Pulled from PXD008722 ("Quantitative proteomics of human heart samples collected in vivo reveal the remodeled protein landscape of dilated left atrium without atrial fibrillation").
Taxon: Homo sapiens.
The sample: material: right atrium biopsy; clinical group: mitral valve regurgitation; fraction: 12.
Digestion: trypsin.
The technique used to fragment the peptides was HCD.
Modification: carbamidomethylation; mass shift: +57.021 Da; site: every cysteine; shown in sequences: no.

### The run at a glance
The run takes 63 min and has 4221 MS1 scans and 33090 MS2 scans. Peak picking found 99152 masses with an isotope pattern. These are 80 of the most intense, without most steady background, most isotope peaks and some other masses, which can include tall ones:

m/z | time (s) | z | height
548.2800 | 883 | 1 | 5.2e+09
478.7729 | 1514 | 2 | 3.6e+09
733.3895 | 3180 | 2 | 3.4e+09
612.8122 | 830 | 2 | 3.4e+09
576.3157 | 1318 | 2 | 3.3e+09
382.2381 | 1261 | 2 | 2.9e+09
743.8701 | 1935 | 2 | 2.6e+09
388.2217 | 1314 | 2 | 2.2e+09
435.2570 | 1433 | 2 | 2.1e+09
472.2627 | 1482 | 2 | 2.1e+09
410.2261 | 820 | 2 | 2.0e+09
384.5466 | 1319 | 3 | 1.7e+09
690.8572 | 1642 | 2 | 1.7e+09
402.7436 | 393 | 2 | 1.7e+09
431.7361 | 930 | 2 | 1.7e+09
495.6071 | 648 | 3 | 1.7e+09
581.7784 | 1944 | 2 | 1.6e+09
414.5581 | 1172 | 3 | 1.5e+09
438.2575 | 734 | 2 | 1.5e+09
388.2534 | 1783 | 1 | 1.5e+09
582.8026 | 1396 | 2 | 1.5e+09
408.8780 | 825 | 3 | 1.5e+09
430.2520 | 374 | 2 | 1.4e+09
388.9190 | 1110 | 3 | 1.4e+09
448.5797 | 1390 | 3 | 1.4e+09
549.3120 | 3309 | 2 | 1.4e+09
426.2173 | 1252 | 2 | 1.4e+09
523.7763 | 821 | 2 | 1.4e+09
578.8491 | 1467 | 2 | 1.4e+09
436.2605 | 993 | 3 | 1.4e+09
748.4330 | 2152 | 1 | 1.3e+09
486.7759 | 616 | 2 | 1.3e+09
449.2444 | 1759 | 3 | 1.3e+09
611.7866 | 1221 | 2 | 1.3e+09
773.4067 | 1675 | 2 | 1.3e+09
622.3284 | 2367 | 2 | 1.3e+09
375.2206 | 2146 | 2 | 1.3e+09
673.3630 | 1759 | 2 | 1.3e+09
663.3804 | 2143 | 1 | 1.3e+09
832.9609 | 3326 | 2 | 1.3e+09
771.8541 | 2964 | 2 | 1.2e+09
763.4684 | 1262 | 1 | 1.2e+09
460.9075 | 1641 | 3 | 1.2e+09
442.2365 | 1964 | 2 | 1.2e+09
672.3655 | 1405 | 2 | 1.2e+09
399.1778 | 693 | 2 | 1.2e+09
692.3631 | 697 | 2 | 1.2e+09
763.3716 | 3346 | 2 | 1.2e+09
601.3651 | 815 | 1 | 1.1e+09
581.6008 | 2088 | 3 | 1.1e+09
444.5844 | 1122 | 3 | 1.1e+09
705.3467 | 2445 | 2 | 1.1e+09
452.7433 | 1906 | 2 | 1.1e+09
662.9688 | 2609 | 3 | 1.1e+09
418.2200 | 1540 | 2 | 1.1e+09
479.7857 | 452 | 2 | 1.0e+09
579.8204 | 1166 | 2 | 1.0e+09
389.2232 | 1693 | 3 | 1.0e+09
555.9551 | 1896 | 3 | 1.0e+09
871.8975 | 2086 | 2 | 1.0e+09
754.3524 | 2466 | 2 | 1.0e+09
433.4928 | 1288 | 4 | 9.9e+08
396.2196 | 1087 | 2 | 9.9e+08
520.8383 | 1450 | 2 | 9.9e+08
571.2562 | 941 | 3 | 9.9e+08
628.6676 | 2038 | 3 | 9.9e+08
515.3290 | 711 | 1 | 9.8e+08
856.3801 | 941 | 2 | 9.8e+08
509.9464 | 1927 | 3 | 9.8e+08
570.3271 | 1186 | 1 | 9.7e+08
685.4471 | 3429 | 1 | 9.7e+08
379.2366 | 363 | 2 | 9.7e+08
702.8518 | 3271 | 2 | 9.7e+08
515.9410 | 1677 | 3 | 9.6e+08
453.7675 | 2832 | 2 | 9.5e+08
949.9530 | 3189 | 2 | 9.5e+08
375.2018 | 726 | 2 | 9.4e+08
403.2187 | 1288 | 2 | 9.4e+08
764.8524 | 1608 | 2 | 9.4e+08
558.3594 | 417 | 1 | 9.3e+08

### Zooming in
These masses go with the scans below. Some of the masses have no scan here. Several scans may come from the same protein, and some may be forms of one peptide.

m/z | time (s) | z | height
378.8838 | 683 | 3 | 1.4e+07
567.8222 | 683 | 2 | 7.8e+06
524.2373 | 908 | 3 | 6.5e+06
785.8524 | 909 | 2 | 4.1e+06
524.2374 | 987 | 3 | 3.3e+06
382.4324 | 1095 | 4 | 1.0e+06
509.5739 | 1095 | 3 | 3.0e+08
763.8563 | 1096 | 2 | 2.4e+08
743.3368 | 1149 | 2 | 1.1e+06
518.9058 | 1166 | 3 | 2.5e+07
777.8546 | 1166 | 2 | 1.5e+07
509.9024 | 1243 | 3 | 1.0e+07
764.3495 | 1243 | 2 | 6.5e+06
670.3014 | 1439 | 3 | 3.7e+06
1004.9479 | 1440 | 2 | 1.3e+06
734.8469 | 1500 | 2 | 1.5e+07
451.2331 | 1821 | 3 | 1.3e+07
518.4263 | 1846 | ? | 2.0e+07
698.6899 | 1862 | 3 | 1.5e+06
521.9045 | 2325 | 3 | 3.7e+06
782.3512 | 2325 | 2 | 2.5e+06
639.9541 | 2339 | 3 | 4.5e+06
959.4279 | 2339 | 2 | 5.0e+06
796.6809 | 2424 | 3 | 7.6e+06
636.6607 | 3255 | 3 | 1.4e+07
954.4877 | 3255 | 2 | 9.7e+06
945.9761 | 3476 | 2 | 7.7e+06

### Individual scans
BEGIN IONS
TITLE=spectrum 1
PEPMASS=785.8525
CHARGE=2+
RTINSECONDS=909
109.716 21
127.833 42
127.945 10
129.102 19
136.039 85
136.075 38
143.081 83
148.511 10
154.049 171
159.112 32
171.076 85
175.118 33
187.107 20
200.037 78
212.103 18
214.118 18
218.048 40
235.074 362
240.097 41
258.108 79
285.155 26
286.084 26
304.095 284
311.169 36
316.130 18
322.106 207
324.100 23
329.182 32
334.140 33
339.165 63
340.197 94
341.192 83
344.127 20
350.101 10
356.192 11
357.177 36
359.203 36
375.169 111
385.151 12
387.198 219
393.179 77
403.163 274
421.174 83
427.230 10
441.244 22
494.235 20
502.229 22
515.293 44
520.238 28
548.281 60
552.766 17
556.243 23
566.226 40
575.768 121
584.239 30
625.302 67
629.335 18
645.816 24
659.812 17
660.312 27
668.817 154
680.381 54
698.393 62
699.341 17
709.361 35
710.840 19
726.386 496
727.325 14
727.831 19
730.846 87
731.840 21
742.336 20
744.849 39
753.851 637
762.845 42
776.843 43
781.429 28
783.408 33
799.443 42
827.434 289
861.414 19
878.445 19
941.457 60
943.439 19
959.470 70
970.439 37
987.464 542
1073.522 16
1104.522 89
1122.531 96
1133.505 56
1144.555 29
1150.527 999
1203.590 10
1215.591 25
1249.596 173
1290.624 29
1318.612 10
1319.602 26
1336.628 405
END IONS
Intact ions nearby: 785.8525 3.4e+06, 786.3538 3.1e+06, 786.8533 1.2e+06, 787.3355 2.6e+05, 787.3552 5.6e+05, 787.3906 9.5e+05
Candidates:
* SM[Oxidation]SVYCTPNKPS[Formyl]R (good)
Fragment matches: y1 175.12; y3 387.20; y4 515.29; y5 629.34; y6 726.39; y7 827.43; y8 987.46; y8^2 494.24; y9 1150.53; y9^2 575.77; y10 1249.60; y10^2 625.30; y11 1336.63; y11^2 668.82; y12^2 742.34; b2 235.07; b3 322.11; b4 421.17; b5 584.24; y6-17 709.36; y8-17 970.44; y9-17 1133.51; y11-18 1318.61; y11-17 1319.60; y11-18^2 659.81; b2-64 171.08; b3-64 258.11; b3-18 304.10; b4-64 357.18; b4-18 403.16; b5-64 520.24; b5-18 566.23; a4 393.18; a5 556.24; precursor-64^2 753.85; precursor-18^2 776.84; SV-28 internal 159.11; SV internal 187.11; PN internal 212.10; M[Oxidation]SV-18 internal 316.13; YC internal 324.10; M[Oxidation]SV internal 334.14; PNK internal 340.20; TPNK internal 441.24; immonium Y 136.08; y11-18^2 M+1 660.31

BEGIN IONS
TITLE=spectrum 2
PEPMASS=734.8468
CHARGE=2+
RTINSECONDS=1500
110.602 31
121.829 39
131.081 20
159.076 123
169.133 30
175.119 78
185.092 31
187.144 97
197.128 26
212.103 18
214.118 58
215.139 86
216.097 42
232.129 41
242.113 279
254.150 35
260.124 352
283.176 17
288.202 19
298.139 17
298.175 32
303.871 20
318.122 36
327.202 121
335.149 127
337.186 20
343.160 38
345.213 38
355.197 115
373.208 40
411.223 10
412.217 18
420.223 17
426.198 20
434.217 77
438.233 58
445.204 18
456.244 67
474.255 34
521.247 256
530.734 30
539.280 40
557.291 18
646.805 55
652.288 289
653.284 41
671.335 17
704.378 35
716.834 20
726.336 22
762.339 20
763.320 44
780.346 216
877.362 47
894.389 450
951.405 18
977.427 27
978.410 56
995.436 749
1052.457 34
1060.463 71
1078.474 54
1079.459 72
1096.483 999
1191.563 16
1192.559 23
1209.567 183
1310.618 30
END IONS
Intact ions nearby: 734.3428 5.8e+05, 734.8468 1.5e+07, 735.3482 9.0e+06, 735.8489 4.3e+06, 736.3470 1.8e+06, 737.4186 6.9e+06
Candidates:
* TGTLTTNQMSVCR (firm)
Fragment matches: y1 175.12; y2 335.15; y3 434.22; y4 521.25; y5 652.29; y6 780.35; y7 894.39; y8 995.44; y9 1096.48; y10 1209.57; y11 1310.62; b2 159.08; b3 260.12; b4 373.21; b5 474.26; y2-17 318.12; y6-18 762.34; y6-17 763.32; y7-17 877.36; y8-18 977.43; y8-17 978.41; y9-18 1078.47; y9-17 1079.46; y10-18 1191.56; y11-18^2 646.81; b3-18 242.11; b4-18 355.20; b5-18 456.24; b6-18 557.29; b7-18 671.34; a2 131.08; a3 232.13; a4 345.21; precursor-17^2 726.34; TL-28 internal 187.14; TL-18 internal 197.13; TL internal 215.14; TN internal 216.10; TTNQ internal 445.20; y10-18 M+1 1192.56

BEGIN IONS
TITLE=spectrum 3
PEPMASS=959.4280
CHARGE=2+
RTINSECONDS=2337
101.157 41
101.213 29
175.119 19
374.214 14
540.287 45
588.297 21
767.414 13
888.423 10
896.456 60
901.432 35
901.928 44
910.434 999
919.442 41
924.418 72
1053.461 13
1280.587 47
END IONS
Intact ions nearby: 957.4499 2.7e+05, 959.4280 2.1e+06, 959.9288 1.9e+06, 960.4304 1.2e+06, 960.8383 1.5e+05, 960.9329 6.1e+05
Candidates:
* AFTGREFDELNPS[Phospho]AQR (good)
Fragment matches: y1 175.12; y3 374.21; b8 924.42; b9 1053.46; b11 1280.59; y5-98 540.29; y7-98 767.41; y8-98 896.46; precursor-98^2 910.43

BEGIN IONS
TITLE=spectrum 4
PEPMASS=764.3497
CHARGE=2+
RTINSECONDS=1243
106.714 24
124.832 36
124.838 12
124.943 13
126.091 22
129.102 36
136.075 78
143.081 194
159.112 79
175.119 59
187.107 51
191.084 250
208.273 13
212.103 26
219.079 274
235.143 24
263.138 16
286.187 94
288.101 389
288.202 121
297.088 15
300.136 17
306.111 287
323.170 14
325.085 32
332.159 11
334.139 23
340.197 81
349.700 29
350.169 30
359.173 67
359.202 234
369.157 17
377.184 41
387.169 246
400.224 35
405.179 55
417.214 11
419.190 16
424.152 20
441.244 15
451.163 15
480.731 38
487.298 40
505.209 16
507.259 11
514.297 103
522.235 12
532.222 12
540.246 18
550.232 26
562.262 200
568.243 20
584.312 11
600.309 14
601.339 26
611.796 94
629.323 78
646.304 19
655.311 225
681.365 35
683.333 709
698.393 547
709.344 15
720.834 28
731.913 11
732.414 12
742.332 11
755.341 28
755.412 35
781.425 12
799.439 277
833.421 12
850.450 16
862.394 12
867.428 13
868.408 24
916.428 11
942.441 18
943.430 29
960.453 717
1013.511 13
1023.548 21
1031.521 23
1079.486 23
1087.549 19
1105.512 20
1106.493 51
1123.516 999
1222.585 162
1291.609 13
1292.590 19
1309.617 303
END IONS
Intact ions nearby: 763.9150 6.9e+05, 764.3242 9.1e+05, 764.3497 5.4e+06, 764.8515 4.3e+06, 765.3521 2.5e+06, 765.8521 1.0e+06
Candidates: unknown

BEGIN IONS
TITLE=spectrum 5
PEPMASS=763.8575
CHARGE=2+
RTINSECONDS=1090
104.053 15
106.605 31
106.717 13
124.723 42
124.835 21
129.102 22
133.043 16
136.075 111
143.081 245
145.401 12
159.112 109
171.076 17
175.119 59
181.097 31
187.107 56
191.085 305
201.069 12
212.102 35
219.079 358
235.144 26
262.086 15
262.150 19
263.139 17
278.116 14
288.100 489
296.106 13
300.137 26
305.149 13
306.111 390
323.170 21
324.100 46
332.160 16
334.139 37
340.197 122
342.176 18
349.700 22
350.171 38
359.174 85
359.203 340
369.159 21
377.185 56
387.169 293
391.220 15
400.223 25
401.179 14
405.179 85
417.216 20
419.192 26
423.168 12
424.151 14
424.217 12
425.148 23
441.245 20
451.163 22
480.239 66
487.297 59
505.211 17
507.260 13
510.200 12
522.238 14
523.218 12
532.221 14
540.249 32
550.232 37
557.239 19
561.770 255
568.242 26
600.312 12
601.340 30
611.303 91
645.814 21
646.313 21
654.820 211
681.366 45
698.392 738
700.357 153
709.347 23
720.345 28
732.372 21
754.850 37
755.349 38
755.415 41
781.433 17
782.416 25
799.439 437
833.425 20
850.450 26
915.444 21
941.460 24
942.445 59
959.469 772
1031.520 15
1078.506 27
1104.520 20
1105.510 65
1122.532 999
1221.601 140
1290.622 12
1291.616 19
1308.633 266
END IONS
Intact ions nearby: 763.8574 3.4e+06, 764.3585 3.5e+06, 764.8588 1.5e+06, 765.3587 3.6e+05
Candidates:
* SMSVYCTPNKPSR (firm)
Fragment matches: y1 175.12; y2 262.15; y3 359.20; y4 487.30; y5 601.34; y6 698.39; y6^2 349.70; y7 799.44; y7^2 400.22; y8 959.47; y8^2 480.24; y9 1122.53; y9^2 561.77; y10 1221.60; y10^2 611.30; y11 1308.63; y11^2 654.82; y12^2 720.35; b2 219.08; b3 306.11; b4 405.18; b5 568.24; y3-17 342.18; y6-17 681.37; y7-18 781.43; y7-17 782.42; y7-18^2 391.22; y8-18 941.46; y8-17 942.45; y9-18 1104.52; y9-17 1105.51; y11-18 1290.62; y11-17 1291.62; y11-18^2 645.81; y11-17^2 646.31; b2-18 201.07; b3-18 288.10; b4-18 387.17; b5-18 550.23; a2 191.09; a3 278.12; a4 377.19; a5 540.25; precursor-18^2 754.85; precursor-17^2 755.35; SV-28 internal 159.11; SV internal 187.11; PN internal 212.10; VY-28 internal 235.14; CT internal 262.09; VY internal 263.14; YC-28 internal 296.11; YC internal 324.10; SVY-18 internal 332.16; PNK internal 340.20; SVY internal 350.17; VYC internal 423.17; YCT internal 425.15; TPNK internal 441.25; SVYC internal 510.20; immonium M 104.05; immonium C(cam) 133.04; immonium Y 136.08

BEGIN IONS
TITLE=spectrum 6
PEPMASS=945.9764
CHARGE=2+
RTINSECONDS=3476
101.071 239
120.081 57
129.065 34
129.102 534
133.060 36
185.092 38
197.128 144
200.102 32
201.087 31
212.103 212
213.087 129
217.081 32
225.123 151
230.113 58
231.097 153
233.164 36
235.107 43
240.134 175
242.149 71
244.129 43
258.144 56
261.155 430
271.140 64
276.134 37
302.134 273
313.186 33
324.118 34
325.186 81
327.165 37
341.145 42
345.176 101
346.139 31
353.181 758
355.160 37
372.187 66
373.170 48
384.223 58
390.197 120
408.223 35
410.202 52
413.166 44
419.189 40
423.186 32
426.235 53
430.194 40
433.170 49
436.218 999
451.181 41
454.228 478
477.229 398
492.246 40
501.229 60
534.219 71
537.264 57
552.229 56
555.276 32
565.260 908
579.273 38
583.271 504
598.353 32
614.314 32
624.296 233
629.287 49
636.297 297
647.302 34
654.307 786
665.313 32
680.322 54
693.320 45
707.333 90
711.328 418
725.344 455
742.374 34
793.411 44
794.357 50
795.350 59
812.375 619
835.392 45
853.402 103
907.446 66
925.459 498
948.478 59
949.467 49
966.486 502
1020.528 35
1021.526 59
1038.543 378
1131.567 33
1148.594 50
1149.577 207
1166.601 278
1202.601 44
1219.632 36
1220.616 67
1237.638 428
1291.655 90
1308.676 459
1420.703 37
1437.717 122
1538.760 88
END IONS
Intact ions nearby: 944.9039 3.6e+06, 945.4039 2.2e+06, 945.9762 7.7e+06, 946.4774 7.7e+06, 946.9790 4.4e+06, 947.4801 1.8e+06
Candidates:
* [Gln->pyro-Glu]-QIQTEAAQLLTSFSEKN (firm)
Fragment matches: y1 133.06; y2 261.16; y3 390.20; y4 477.23; y5 624.30; y6 711.33; y7 812.38; y8 925.46; y9 1038.54; y10 1166.60; y11 1237.64; y12 1308.68; y13 1437.72; y14 1538.76; b2 225.12; b3 353.18; b4 454.23; b5 583.27; b6 654.31; b7 725.34; b8 853.40; b9 966.49; y2-17 244.13; y3-18 372.19; y3-17 373.17; y6-18 693.32; y7-17 795.35; y8-18 907.45; y9-18 1020.53; y9-17 1021.53; y10-18 1148.59; y10-17 1149.58; y11-18 1219.63; y11-17 1220.62; y12-17 1291.66; y13-17 1420.70; b4-18 436.22; b5-18 565.26; b6-18 636.30; b7-18 707.33; b8-18 835.39; b9-18 948.48; b9-17 949.47; a2 197.13; a3 325.19; a4 426.24; a5 555.28; AQ internal 200.10; EA internal 201.09; QT-18 internal 212.10; TE-18 internal 213.09; SE internal 217.08; QT internal 230.11; TE internal 231.10; SF internal 235.11; EK-18 internal 240.13; IQ internal 242.15; EK internal 258.14; AAQ internal 271.14; TEA internal 302.13; AQL internal 313.19; SEK-18 internal 327.17; SEK internal 345.18; AAQL internal 384.22; TSFS internal 423.19; QTEA internal 430.19; SFSE internal 451.18; FSEK internal 492.25; immonium Q 101.07; immonium F 120.08

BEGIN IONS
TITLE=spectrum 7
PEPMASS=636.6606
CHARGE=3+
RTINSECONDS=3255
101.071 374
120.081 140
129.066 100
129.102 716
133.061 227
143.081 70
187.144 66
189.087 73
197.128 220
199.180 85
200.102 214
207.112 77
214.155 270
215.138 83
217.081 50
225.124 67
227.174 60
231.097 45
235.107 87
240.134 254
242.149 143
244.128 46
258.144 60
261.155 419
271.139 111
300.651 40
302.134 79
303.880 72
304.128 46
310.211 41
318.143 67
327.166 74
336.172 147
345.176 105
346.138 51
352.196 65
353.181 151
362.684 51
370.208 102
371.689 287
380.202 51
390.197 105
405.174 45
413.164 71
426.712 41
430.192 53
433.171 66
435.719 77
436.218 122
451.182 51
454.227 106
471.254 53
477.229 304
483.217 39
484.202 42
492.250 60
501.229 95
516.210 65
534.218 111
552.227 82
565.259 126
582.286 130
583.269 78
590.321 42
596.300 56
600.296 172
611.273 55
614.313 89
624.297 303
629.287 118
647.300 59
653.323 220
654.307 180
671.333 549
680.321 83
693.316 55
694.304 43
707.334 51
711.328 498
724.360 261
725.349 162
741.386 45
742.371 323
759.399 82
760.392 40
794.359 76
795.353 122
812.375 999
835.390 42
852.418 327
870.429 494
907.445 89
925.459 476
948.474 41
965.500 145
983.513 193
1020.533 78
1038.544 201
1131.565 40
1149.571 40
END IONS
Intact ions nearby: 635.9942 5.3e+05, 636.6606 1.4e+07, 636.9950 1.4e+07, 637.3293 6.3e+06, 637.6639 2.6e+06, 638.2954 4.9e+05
Relative to scan 6, the neutral mass is about 17.02 Da heavier. Recurring here: that scan's y2, y3, y4, y5, y6, y7, y8 and y9. Moved by the same mass: that scan's b2 to 242.15, b3 to 370.21, b4 to 471.25, b5 to 600.30, b6 to 671.33.
Candidates:
* QIQTEAAQLLTSFSEKN (firm)
Fragment matches: y1 133.06; y2 261.16; y3 390.20; y4 477.23; y5 624.30; y6 711.33; y7 812.38; y8 925.46; y9 1038.54; b2 242.15; b3 370.21; b4 471.25; b5 600.30; b6 671.33; b7 742.37; b8 870.43; b9 983.51; y2-17 244.13; y6-18 693.32; y6-17 694.30; y7-18 794.36; y7-17 795.35; y8-18 907.45; y9-18 1020.53; y10-17 1149.57; b2-17 225.12; b3-18 352.20; b3-17 353.18; b4-17 454.23; b5-18 582.29; b5-17 583.27; b6-18 653.32; b6-17 654.31; b7-18 724.36; b7-17 725.35; b8-18 852.42; b9-18 965.50; a1 101.07; a2 214.16; AA internal 143.08; LT-28 internal 187.14; TS internal 189.09; LT-18 internal 197.13; LL-28 internal 199.18; AQ internal 200.10; SF-28 internal 207.11; LT internal 215.14; SE internal 217.08; LL internal 227.17; TE internal 231.10; SF internal 235.11; EK-18 internal 240.13; EK internal 258.14; AAQ internal 271.14; TEA internal 302.13; SEK-18 internal 327.17; SEK internal 345.18; QTEA internal 430.19; SFSE internal 451.18; immonium F 120.08

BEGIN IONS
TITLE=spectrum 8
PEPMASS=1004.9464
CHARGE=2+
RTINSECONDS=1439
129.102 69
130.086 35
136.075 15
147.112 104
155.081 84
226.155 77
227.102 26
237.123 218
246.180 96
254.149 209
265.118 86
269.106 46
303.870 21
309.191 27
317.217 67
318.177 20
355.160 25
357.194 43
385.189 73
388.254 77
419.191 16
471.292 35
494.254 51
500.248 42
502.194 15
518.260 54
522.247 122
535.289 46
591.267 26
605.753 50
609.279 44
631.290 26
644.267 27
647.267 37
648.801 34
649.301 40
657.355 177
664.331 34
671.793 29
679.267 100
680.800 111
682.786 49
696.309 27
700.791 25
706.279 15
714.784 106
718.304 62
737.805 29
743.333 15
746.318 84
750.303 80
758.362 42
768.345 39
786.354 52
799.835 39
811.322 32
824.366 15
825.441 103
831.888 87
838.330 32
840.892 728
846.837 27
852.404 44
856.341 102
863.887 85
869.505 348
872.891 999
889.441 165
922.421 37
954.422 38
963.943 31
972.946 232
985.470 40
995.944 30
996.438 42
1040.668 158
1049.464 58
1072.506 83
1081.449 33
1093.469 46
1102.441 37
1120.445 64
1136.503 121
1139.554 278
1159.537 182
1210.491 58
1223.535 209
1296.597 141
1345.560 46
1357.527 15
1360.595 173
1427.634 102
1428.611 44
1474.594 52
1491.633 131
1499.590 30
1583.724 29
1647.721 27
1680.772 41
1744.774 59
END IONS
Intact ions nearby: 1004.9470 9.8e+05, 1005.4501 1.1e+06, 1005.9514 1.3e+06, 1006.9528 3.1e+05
Candidates:
* TYPGVMHSSCPQEM[Oxidation]AAVK (firm)
Fragment matches: y1 147.11; y2 246.18; y3 317.22; y4 388.25; y5 535.29; y6 664.33; y8 889.44; y9 1049.46; y10 1136.50; y11 1223.54; y12 1360.60; y12^2 680.80; y13 1491.63; y13^2 746.32; y15 1647.72; y15^2 824.37; y16 1744.77; y16^2 872.89; y17^2 954.42; b2 265.12; b4 419.19; b5 518.26; b6 649.30; b7 786.35; b10 1120.45; b12 1345.56; b13 1474.59; b13^2 737.81; b14^2 811.32; b15^2 846.84; y1-18 129.10; y1-17 130.09; y5-64 471.29; y8-64 825.44; y9-64 985.47; y10-64 1072.51; y11-64 1159.54; y12-64 1296.60; y12-64^2 648.80; y12-18^2 671.79; y13-64 1427.63; y15-64 1583.72; y16-64 1680.77; y16-64^2 840.89; y16-18^2 863.89; y17-64^2 922.42; b5-18 500.25; b6-18 631.29; b7-18 768.35; b10-18 1102.44; b15-17^2 838.33; a2 237.12; a7 758.36; precursor-64^2 972.95; precursor-18^2 995.94; precursor-17^2 996.44; PG internal 155.08; PGV internal 254.15; MH internal 269.11; PQE internal 355.16; PGVM internal 385.19; PQEM[Oxidation] internal 502.19; PGVMH internal 522.25; PGVMHS internal 609.28; PQEM[Oxidation]AA internal 644.27; immonium Y 136.08

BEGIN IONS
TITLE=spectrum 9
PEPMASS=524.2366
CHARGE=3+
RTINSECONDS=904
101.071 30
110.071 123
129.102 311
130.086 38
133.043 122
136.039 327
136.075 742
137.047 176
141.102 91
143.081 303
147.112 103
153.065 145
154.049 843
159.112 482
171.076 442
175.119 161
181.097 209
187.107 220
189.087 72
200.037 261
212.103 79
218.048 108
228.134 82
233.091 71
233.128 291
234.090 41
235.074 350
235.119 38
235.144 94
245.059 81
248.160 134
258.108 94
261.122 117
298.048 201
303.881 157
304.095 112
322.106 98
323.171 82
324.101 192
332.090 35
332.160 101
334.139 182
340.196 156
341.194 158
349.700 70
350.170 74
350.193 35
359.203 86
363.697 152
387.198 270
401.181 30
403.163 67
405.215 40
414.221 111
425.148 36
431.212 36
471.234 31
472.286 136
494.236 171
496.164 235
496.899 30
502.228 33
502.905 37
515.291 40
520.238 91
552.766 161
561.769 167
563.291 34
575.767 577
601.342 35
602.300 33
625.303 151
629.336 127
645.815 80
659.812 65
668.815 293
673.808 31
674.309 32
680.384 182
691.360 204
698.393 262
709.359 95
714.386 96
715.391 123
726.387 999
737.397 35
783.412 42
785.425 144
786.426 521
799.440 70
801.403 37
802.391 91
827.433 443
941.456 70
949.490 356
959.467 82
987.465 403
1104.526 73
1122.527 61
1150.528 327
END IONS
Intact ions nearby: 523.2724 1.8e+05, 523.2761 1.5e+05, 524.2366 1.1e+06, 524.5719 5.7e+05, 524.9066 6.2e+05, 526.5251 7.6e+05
The same neutral mass as scan 1, in a different charge state and at about the same time. Recurring here: scan 1's y6, y7, y8, y8^2, y9, y9^2, y10^2 and y11^2.
Candidates:
* SM[Oxidation]SVYCTPNKPS[Formyl]R (good)
Fragment matches: y1 175.12; y3 387.20; y4 515.29; y5 629.34; y6 726.39; y6^2 363.70; y7 827.43; y7^2 414.22; y8 987.47; y8^2 494.24; y9 1150.53; y9^2 575.77; y10^2 625.30; y11^2 668.82; b2 235.07; b3 322.11; y6-17 709.36; y7-18^2 405.22; y11-18^2 659.81; b2-64 171.08; b3-64 258.11; b3-18 304.10; b4-18 403.16; b5-64 520.24; precursor-64^3 502.91; SVY-18 internal 332.16; PNK internal 340.20; SVY internal 350.17; YCT internal 425.15; immonium C(cam) 133.04; immonium Y 136.08

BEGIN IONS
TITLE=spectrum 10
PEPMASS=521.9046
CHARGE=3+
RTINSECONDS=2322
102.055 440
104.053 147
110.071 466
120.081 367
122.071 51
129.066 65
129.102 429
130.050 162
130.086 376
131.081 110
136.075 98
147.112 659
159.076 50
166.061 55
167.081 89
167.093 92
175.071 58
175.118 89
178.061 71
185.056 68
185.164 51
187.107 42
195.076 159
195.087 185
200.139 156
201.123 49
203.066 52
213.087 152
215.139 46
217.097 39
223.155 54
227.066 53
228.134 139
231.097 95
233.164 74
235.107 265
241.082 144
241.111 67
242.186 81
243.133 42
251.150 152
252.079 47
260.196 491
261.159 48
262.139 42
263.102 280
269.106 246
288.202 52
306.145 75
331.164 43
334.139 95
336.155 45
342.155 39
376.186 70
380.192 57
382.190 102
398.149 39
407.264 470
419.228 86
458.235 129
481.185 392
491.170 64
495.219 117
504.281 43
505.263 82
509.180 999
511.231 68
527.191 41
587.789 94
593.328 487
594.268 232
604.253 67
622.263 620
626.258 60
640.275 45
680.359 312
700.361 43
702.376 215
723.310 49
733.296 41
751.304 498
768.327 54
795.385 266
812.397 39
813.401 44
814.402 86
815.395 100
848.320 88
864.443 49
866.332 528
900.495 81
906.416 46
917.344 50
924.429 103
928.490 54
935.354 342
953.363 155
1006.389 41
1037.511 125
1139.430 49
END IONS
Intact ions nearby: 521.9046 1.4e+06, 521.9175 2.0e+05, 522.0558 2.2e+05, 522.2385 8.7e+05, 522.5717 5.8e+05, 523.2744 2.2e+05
Candidates:
* EEMHLEDSAN[Deamidated]FIK (firm)
Fragment matches: y1 147.11; y2 260.20; y3 407.26; y5 593.33; y6 680.36; y7 795.39; y8 924.43; y9 1037.51; y10^2 587.79; b4 527.19; b5 640.28; y1-18 129.10; y1-17 130.09; y2-18 242.19; y4-18 504.28; y4-17 505.26; y8-18 906.42; b2-18 241.08; b4-18 509.18; b5-18 622.26; b6-18 751.30; b7-18 866.33; b8-18 953.36; b10-18 1139.43; a1 102.06; a2 231.10; SA-28 internal 131.08; SA internal 159.08; DS-28 internal 175.07; DS-18 internal 185.06; DS internal 203.07; LE-28 internal 215.14; HL-28 internal 223.16; FI-28 internal 233.16; N[Deamidated]F-28 internal 235.11; MH-28 internal 241.11; LE internal 243.13; HL internal 251.15; FI internal 261.16; N[Deamidated]F internal 263.10; MH internal 269.11; AN[Deamidated]F internal 334.14; N[Deamidated]FI internal 376.19; HLE internal 380.19; MHL internal 382.19; EMH internal 398.15; HLED internal 495.22; EMHL internal 511.23; immonium M 104.05; immonium H 110.07; immonium F 120.08

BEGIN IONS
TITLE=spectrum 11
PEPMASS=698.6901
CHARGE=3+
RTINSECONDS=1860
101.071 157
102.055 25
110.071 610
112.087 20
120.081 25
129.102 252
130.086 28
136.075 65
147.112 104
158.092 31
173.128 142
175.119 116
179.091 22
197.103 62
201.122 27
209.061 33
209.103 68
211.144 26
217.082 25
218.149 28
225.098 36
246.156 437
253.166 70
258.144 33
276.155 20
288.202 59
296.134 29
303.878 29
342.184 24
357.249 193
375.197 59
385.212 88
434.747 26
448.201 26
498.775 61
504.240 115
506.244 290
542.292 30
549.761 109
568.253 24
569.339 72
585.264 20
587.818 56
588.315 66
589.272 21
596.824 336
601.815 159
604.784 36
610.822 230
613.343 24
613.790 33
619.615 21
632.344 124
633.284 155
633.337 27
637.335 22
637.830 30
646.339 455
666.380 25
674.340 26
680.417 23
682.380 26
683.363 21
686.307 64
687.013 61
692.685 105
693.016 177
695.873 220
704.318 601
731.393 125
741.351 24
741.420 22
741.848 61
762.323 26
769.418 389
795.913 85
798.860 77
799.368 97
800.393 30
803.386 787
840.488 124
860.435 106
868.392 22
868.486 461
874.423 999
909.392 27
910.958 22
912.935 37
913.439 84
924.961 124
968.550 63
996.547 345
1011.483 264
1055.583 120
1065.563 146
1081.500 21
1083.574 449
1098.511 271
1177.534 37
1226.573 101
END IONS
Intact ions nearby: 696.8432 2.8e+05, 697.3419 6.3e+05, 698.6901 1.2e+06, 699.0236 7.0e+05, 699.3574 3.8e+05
Candidates:
* LRGIEQ[Deamidated]AVQSHAVAEEEAR (good)
Fragment matches: y1 175.12; y2 246.16; y3 375.20; y4 504.24; y5 633.28; y6 704.32; y7 803.39; y8 874.42; y9 1011.48; y9^2 506.24; y10 1098.51; y10^2 549.76; y11 1226.57; y11^2 613.79; y17^2 912.94; b5 569.34; b7 769.42; b7^2 385.21; b8 868.49; b8^2 434.75; b9 996.55; b9^2 498.78; b10 1083.57; b10^2 542.29; b11^2 610.82; b12^2 646.34; b13^2 695.87; b14^2 731.39; b15^2 795.91; b16^2 860.44; b17^2 924.96; y1-17 158.09; y6-18 686.31; y11-18^2 604.78; b2-17 253.17; b10-18 1065.56; b11-18^2 601.82; b12-18^2 637.34; b12-17^2 637.83; a7 741.42; a8 840.49; a9 968.55; a10 1055.58; precursor-18^3 692.69; precursor-17^3 693.02; SH-28 internal 197.10; HA internal 209.10; SH internal 225.10; SHA internal 296.13; immonium Q 101.07; immonium E 102.06; immonium H 110.07; immonium R-17 112.09

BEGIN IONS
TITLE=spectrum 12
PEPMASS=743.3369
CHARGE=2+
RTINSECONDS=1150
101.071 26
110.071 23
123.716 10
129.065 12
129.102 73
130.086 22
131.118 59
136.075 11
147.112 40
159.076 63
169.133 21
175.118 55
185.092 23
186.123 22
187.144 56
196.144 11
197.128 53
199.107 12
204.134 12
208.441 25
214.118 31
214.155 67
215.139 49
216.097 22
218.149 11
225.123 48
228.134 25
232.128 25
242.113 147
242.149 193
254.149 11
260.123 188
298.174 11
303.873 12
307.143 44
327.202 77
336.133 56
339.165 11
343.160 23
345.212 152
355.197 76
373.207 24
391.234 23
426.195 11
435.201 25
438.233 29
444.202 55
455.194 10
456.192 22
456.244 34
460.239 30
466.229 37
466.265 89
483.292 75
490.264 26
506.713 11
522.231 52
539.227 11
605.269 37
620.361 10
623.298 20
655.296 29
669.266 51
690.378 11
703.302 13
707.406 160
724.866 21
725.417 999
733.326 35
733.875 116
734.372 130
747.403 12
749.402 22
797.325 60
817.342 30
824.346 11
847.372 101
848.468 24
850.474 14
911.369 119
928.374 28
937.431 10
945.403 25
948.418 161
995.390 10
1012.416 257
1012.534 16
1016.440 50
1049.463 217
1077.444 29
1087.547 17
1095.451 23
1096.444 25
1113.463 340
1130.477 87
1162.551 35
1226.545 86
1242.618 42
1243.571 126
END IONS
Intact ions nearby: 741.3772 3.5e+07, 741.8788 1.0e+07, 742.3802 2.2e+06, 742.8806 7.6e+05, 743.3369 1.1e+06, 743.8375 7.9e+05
Candidates:
* TGTLTTNQ[Deamidated]M[Oxidation]SVCR (speculative)
Fragment matches: y1 175.12; y6 797.33; y7 911.37; y7^2 456.19; y8 1012.42; y8^2 506.71; y9 1113.46; y10 1226.55; b2 159.08; b3 260.12; b4 373.21; y6-64 733.33; y7-64 847.37; y8-64 948.42; y8-17 995.39; y9-64 1049.46; y9-18 1095.45; y9-17 1096.44; y10-64 1162.55; y10-17^2 605.27; y11-18^2 655.30; b3-18 242.11; b4-18 355.20; b5-18 456.24; a3 232.13; a4 345.21

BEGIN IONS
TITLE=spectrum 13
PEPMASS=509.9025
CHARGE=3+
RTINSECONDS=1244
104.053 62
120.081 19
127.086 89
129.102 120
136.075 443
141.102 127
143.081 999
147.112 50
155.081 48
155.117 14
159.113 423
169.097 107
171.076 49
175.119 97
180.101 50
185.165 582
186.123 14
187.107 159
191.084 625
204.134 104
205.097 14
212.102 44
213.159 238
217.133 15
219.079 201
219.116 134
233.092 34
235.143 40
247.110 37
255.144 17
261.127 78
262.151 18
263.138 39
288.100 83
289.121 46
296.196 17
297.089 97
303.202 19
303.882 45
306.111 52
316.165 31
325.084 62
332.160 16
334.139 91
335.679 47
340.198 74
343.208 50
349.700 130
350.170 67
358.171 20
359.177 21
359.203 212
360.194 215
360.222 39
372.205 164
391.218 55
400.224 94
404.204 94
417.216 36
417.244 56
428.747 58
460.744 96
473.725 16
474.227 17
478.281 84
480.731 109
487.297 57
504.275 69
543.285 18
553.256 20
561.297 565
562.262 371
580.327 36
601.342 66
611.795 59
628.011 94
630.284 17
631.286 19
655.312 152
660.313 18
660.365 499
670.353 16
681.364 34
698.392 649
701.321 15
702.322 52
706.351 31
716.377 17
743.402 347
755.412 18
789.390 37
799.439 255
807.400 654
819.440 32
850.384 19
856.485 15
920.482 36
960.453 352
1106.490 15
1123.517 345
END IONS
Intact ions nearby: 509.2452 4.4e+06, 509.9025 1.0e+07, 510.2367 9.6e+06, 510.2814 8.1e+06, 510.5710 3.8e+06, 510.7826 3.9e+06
Candidates: no peptide assigned

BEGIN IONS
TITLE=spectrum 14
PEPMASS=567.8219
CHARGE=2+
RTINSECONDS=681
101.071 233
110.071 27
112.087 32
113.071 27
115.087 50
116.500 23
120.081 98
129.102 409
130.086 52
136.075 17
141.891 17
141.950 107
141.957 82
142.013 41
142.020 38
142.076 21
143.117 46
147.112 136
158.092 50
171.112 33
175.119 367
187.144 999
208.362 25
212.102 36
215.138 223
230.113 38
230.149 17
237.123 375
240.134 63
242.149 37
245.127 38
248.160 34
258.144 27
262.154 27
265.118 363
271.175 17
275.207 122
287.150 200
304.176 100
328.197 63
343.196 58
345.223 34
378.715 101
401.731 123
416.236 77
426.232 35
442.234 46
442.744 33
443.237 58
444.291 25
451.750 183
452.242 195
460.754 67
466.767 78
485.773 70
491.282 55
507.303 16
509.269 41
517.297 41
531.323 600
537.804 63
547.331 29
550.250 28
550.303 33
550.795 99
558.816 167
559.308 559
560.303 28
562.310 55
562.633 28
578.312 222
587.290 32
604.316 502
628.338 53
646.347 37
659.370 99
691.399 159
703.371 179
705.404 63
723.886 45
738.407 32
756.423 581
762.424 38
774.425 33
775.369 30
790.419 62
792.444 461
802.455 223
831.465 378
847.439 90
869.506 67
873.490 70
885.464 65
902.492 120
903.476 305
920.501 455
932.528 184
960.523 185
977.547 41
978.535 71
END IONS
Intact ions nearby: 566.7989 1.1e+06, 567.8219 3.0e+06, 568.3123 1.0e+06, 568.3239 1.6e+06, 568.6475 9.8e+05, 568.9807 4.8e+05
Candidates:
* FRKGDSVGLR (firm)
Fragment matches: y1 175.12; y3 345.22; y4 444.29; y5 531.32; y6 646.35; y7 703.37; y8 831.47; y8^2 416.24; b2 304.18; b5 604.32; b7 790.42; b8 847.44; b9 960.52; y1-17 158.09; y2-17 271.18; y3-17 328.20; y6-18 628.34; y9-17^2 485.77; b2-17 287.15; b5-17 587.29; a7 762.42; a9 932.53; precursor-18^2 558.82; precursor-17^2 559.31; immonium R-17 112.09; immonium F 120.08

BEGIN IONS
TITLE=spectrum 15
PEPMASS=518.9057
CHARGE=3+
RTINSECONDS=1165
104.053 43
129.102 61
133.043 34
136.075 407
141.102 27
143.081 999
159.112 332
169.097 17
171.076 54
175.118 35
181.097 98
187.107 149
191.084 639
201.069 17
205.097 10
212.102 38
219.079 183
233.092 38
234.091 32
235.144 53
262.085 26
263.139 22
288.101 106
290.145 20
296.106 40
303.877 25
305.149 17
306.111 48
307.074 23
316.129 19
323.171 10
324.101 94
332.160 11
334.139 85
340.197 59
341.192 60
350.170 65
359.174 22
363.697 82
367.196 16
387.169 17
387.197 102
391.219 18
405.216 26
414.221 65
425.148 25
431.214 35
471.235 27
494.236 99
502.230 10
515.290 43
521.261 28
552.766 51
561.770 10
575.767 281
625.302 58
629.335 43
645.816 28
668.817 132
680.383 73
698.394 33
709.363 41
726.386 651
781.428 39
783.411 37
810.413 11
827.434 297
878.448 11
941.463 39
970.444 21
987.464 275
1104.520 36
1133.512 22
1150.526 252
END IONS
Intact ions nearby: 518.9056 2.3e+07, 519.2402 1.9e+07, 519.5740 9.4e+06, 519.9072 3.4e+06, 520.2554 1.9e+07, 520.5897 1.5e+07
Against scan 9, the neutral mass is about 15.99 Da lighter. The peaks in common include that scan's y7, y7^2, y8, y8^2, y9, y9^2, y10^2 and y11^2. Moved by the same mass: that scan's b2 to 219.08, b3 to 306.11.
Candidates:
* SMSVYCTPNKPS[Formyl]R (good)
Fragment matches: y1 175.12; y2 290.15; y3 387.20; y4 515.29; y5 629.34; y6 726.39; y6^2 363.70; y7 827.43; y7^2 414.22; y8 987.46; y8^2 494.24; y9 1150.53; y9^2 575.77; y10^2 625.30; y11^2 668.82; b2 219.08; b3 306.11; y6-17 709.36; y7-17 810.41; y7-18^2 405.22; y8-17 970.44; b2-18 201.07; b3-18 288.10; b4-18 387.17; a2 191.08; SV-28 internal 159.11; SV-18 internal 169.10; SV internal 187.11; PN internal 212.10; CT-28 internal 234.09; VY-28 internal 235.14; CT internal 262.09; VY internal 263.14; YC-28 internal 296.11; YC internal 324.10; SVY-18 internal 332.16; PNK internal 340.20; SVY internal 350.17; YCT internal 425.15; immonium M 104.05; immonium C(cam) 133.04; immonium Y 136.08

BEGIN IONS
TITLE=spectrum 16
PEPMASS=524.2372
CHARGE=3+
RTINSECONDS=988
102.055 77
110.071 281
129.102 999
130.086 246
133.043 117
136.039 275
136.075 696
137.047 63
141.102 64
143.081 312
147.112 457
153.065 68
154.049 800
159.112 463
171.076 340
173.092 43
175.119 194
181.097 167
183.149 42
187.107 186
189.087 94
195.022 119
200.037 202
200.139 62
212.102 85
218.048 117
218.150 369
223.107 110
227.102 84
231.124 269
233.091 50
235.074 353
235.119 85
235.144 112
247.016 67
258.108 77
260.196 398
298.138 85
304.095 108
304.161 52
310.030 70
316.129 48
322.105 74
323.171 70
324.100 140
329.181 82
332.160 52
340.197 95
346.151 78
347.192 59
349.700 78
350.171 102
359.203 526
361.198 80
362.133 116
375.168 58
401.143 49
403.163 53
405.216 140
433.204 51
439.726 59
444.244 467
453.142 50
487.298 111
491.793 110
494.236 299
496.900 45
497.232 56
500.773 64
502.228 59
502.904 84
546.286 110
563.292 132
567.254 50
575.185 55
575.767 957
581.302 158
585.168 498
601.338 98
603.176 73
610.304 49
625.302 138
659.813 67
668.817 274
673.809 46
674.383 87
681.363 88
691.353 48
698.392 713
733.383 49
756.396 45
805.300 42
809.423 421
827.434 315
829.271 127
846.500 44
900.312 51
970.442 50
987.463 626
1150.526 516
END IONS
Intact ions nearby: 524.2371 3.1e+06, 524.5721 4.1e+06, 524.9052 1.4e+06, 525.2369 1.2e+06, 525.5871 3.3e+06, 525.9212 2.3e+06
The same neutral mass as scan 1, in a different charge state. A modification may sit on another residue here, which would move the fragments between the two sites. The peaks in common include that scan's y1, y7, y8, y8^2, y9, y9^2, y10^2 and y11^2.
Candidates:
* SM[Oxidation]SVYCT[Formyl]PNKPSR (good)
Fragment matches: y1 175.12; y3 359.20; y4 487.30; y5 601.34; y6 698.39; y6^2 349.70; y7 827.43; y8 987.46; y8^2 494.24; y9 1150.53; y9^2 575.77; y10^2 625.30; y11^2 668.82; b2 235.07; b3 322.11; y6-17 681.36; y7-18 809.42; y7-18^2 405.22; y8-17 970.44; y9-17^2 567.25; y11-18^2 659.81; b2-64 171.08; b3-64 258.11; b3-18 304.10; b4-18 403.16; precursor-64^3 502.90; SVY-18 internal 332.16; PNK internal 340.20; SVY internal 350.17; YCT[Formyl] internal 453.14; immonium C(cam) 133.04; immonium Y 136.08

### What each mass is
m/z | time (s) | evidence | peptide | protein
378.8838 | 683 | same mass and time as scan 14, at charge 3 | FRKGDSVGLR | TJP1
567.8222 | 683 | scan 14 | FRKGDSVGLR | TJP1
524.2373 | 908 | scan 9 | SM[Oxidation]SVYCTPNKPS[Formyl]R | ATP2A2
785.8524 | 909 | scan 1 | SM[Oxidation]SVYCTPNKPS[Formyl]R | ATP2A2
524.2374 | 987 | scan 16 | SM[Oxidation]SVYCT[Formyl]PNKPSR | ATP2A2
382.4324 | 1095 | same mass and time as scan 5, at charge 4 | SMSVYCTPNKPSR | ATP2A2
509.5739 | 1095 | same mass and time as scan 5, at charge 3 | SMSVYCTPNKPSR | ATP2A2
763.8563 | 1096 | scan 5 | SMSVYCTPNKPSR | ATP2A2
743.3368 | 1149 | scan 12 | TGTLTTNQ[Deamidated]M[Oxidation]SVCR (only a guess) | ATP2A2 (or a close relative), if the peptide is right
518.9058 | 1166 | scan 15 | SMSVYCTPNKPS[Formyl]R | ATP2A2
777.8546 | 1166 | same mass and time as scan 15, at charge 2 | SMSVYCTPNKPS[Formyl]R | ATP2A2
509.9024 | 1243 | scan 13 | unknown | -
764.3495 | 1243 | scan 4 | unknown | -
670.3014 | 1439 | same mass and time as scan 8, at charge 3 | TYPGVMHSSCPQEM[Oxidation]AAVK | LYPLA2
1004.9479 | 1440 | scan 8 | TYPGVMHSSCPQEM[Oxidation]AAVK | LYPLA2
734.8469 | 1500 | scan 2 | TGTLTTNQMSVCR | ATP2A2 (or a close relative)
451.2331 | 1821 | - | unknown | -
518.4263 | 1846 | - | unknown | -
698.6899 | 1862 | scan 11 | LRGIEQ[Deamidated]AVQSHAVAEEEAR | IMMT
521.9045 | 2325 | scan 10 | EEMHLEDSAN[Deamidated]FIK | ATP2A2
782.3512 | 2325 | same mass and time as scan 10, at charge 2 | EEMHLEDSAN[Deamidated]FIK | ATP2A2
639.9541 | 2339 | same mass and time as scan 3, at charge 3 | AFTGREFDELNPS[Phospho]AQR | ATP2A2
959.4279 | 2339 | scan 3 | AFTGREFDELNPS[Phospho]AQR | ATP2A2
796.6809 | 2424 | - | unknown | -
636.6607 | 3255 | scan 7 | QIQTEAAQLLTSFSEKN | RMDN1
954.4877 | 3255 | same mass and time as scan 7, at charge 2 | QIQTEAAQLLTSFSEKN | RMDN1
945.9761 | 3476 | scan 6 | [Gln->pyro-Glu]-QIQTEAAQLLTSFSEKN | RMDN1

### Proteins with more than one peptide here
- Scans 1, 2, 3, 5, 9, 10, 15 and 16: 4 peptides of Sarcoplasmic/endoplasmic reticulum calcium ATPase 2 (ATP2A2, P16615). These scans cover residues 353-365, 493-505, 573-585 and 651-666 of its 1042 residues. 1 of the peptides could also come from a close relative. Scan 12 may belong here too.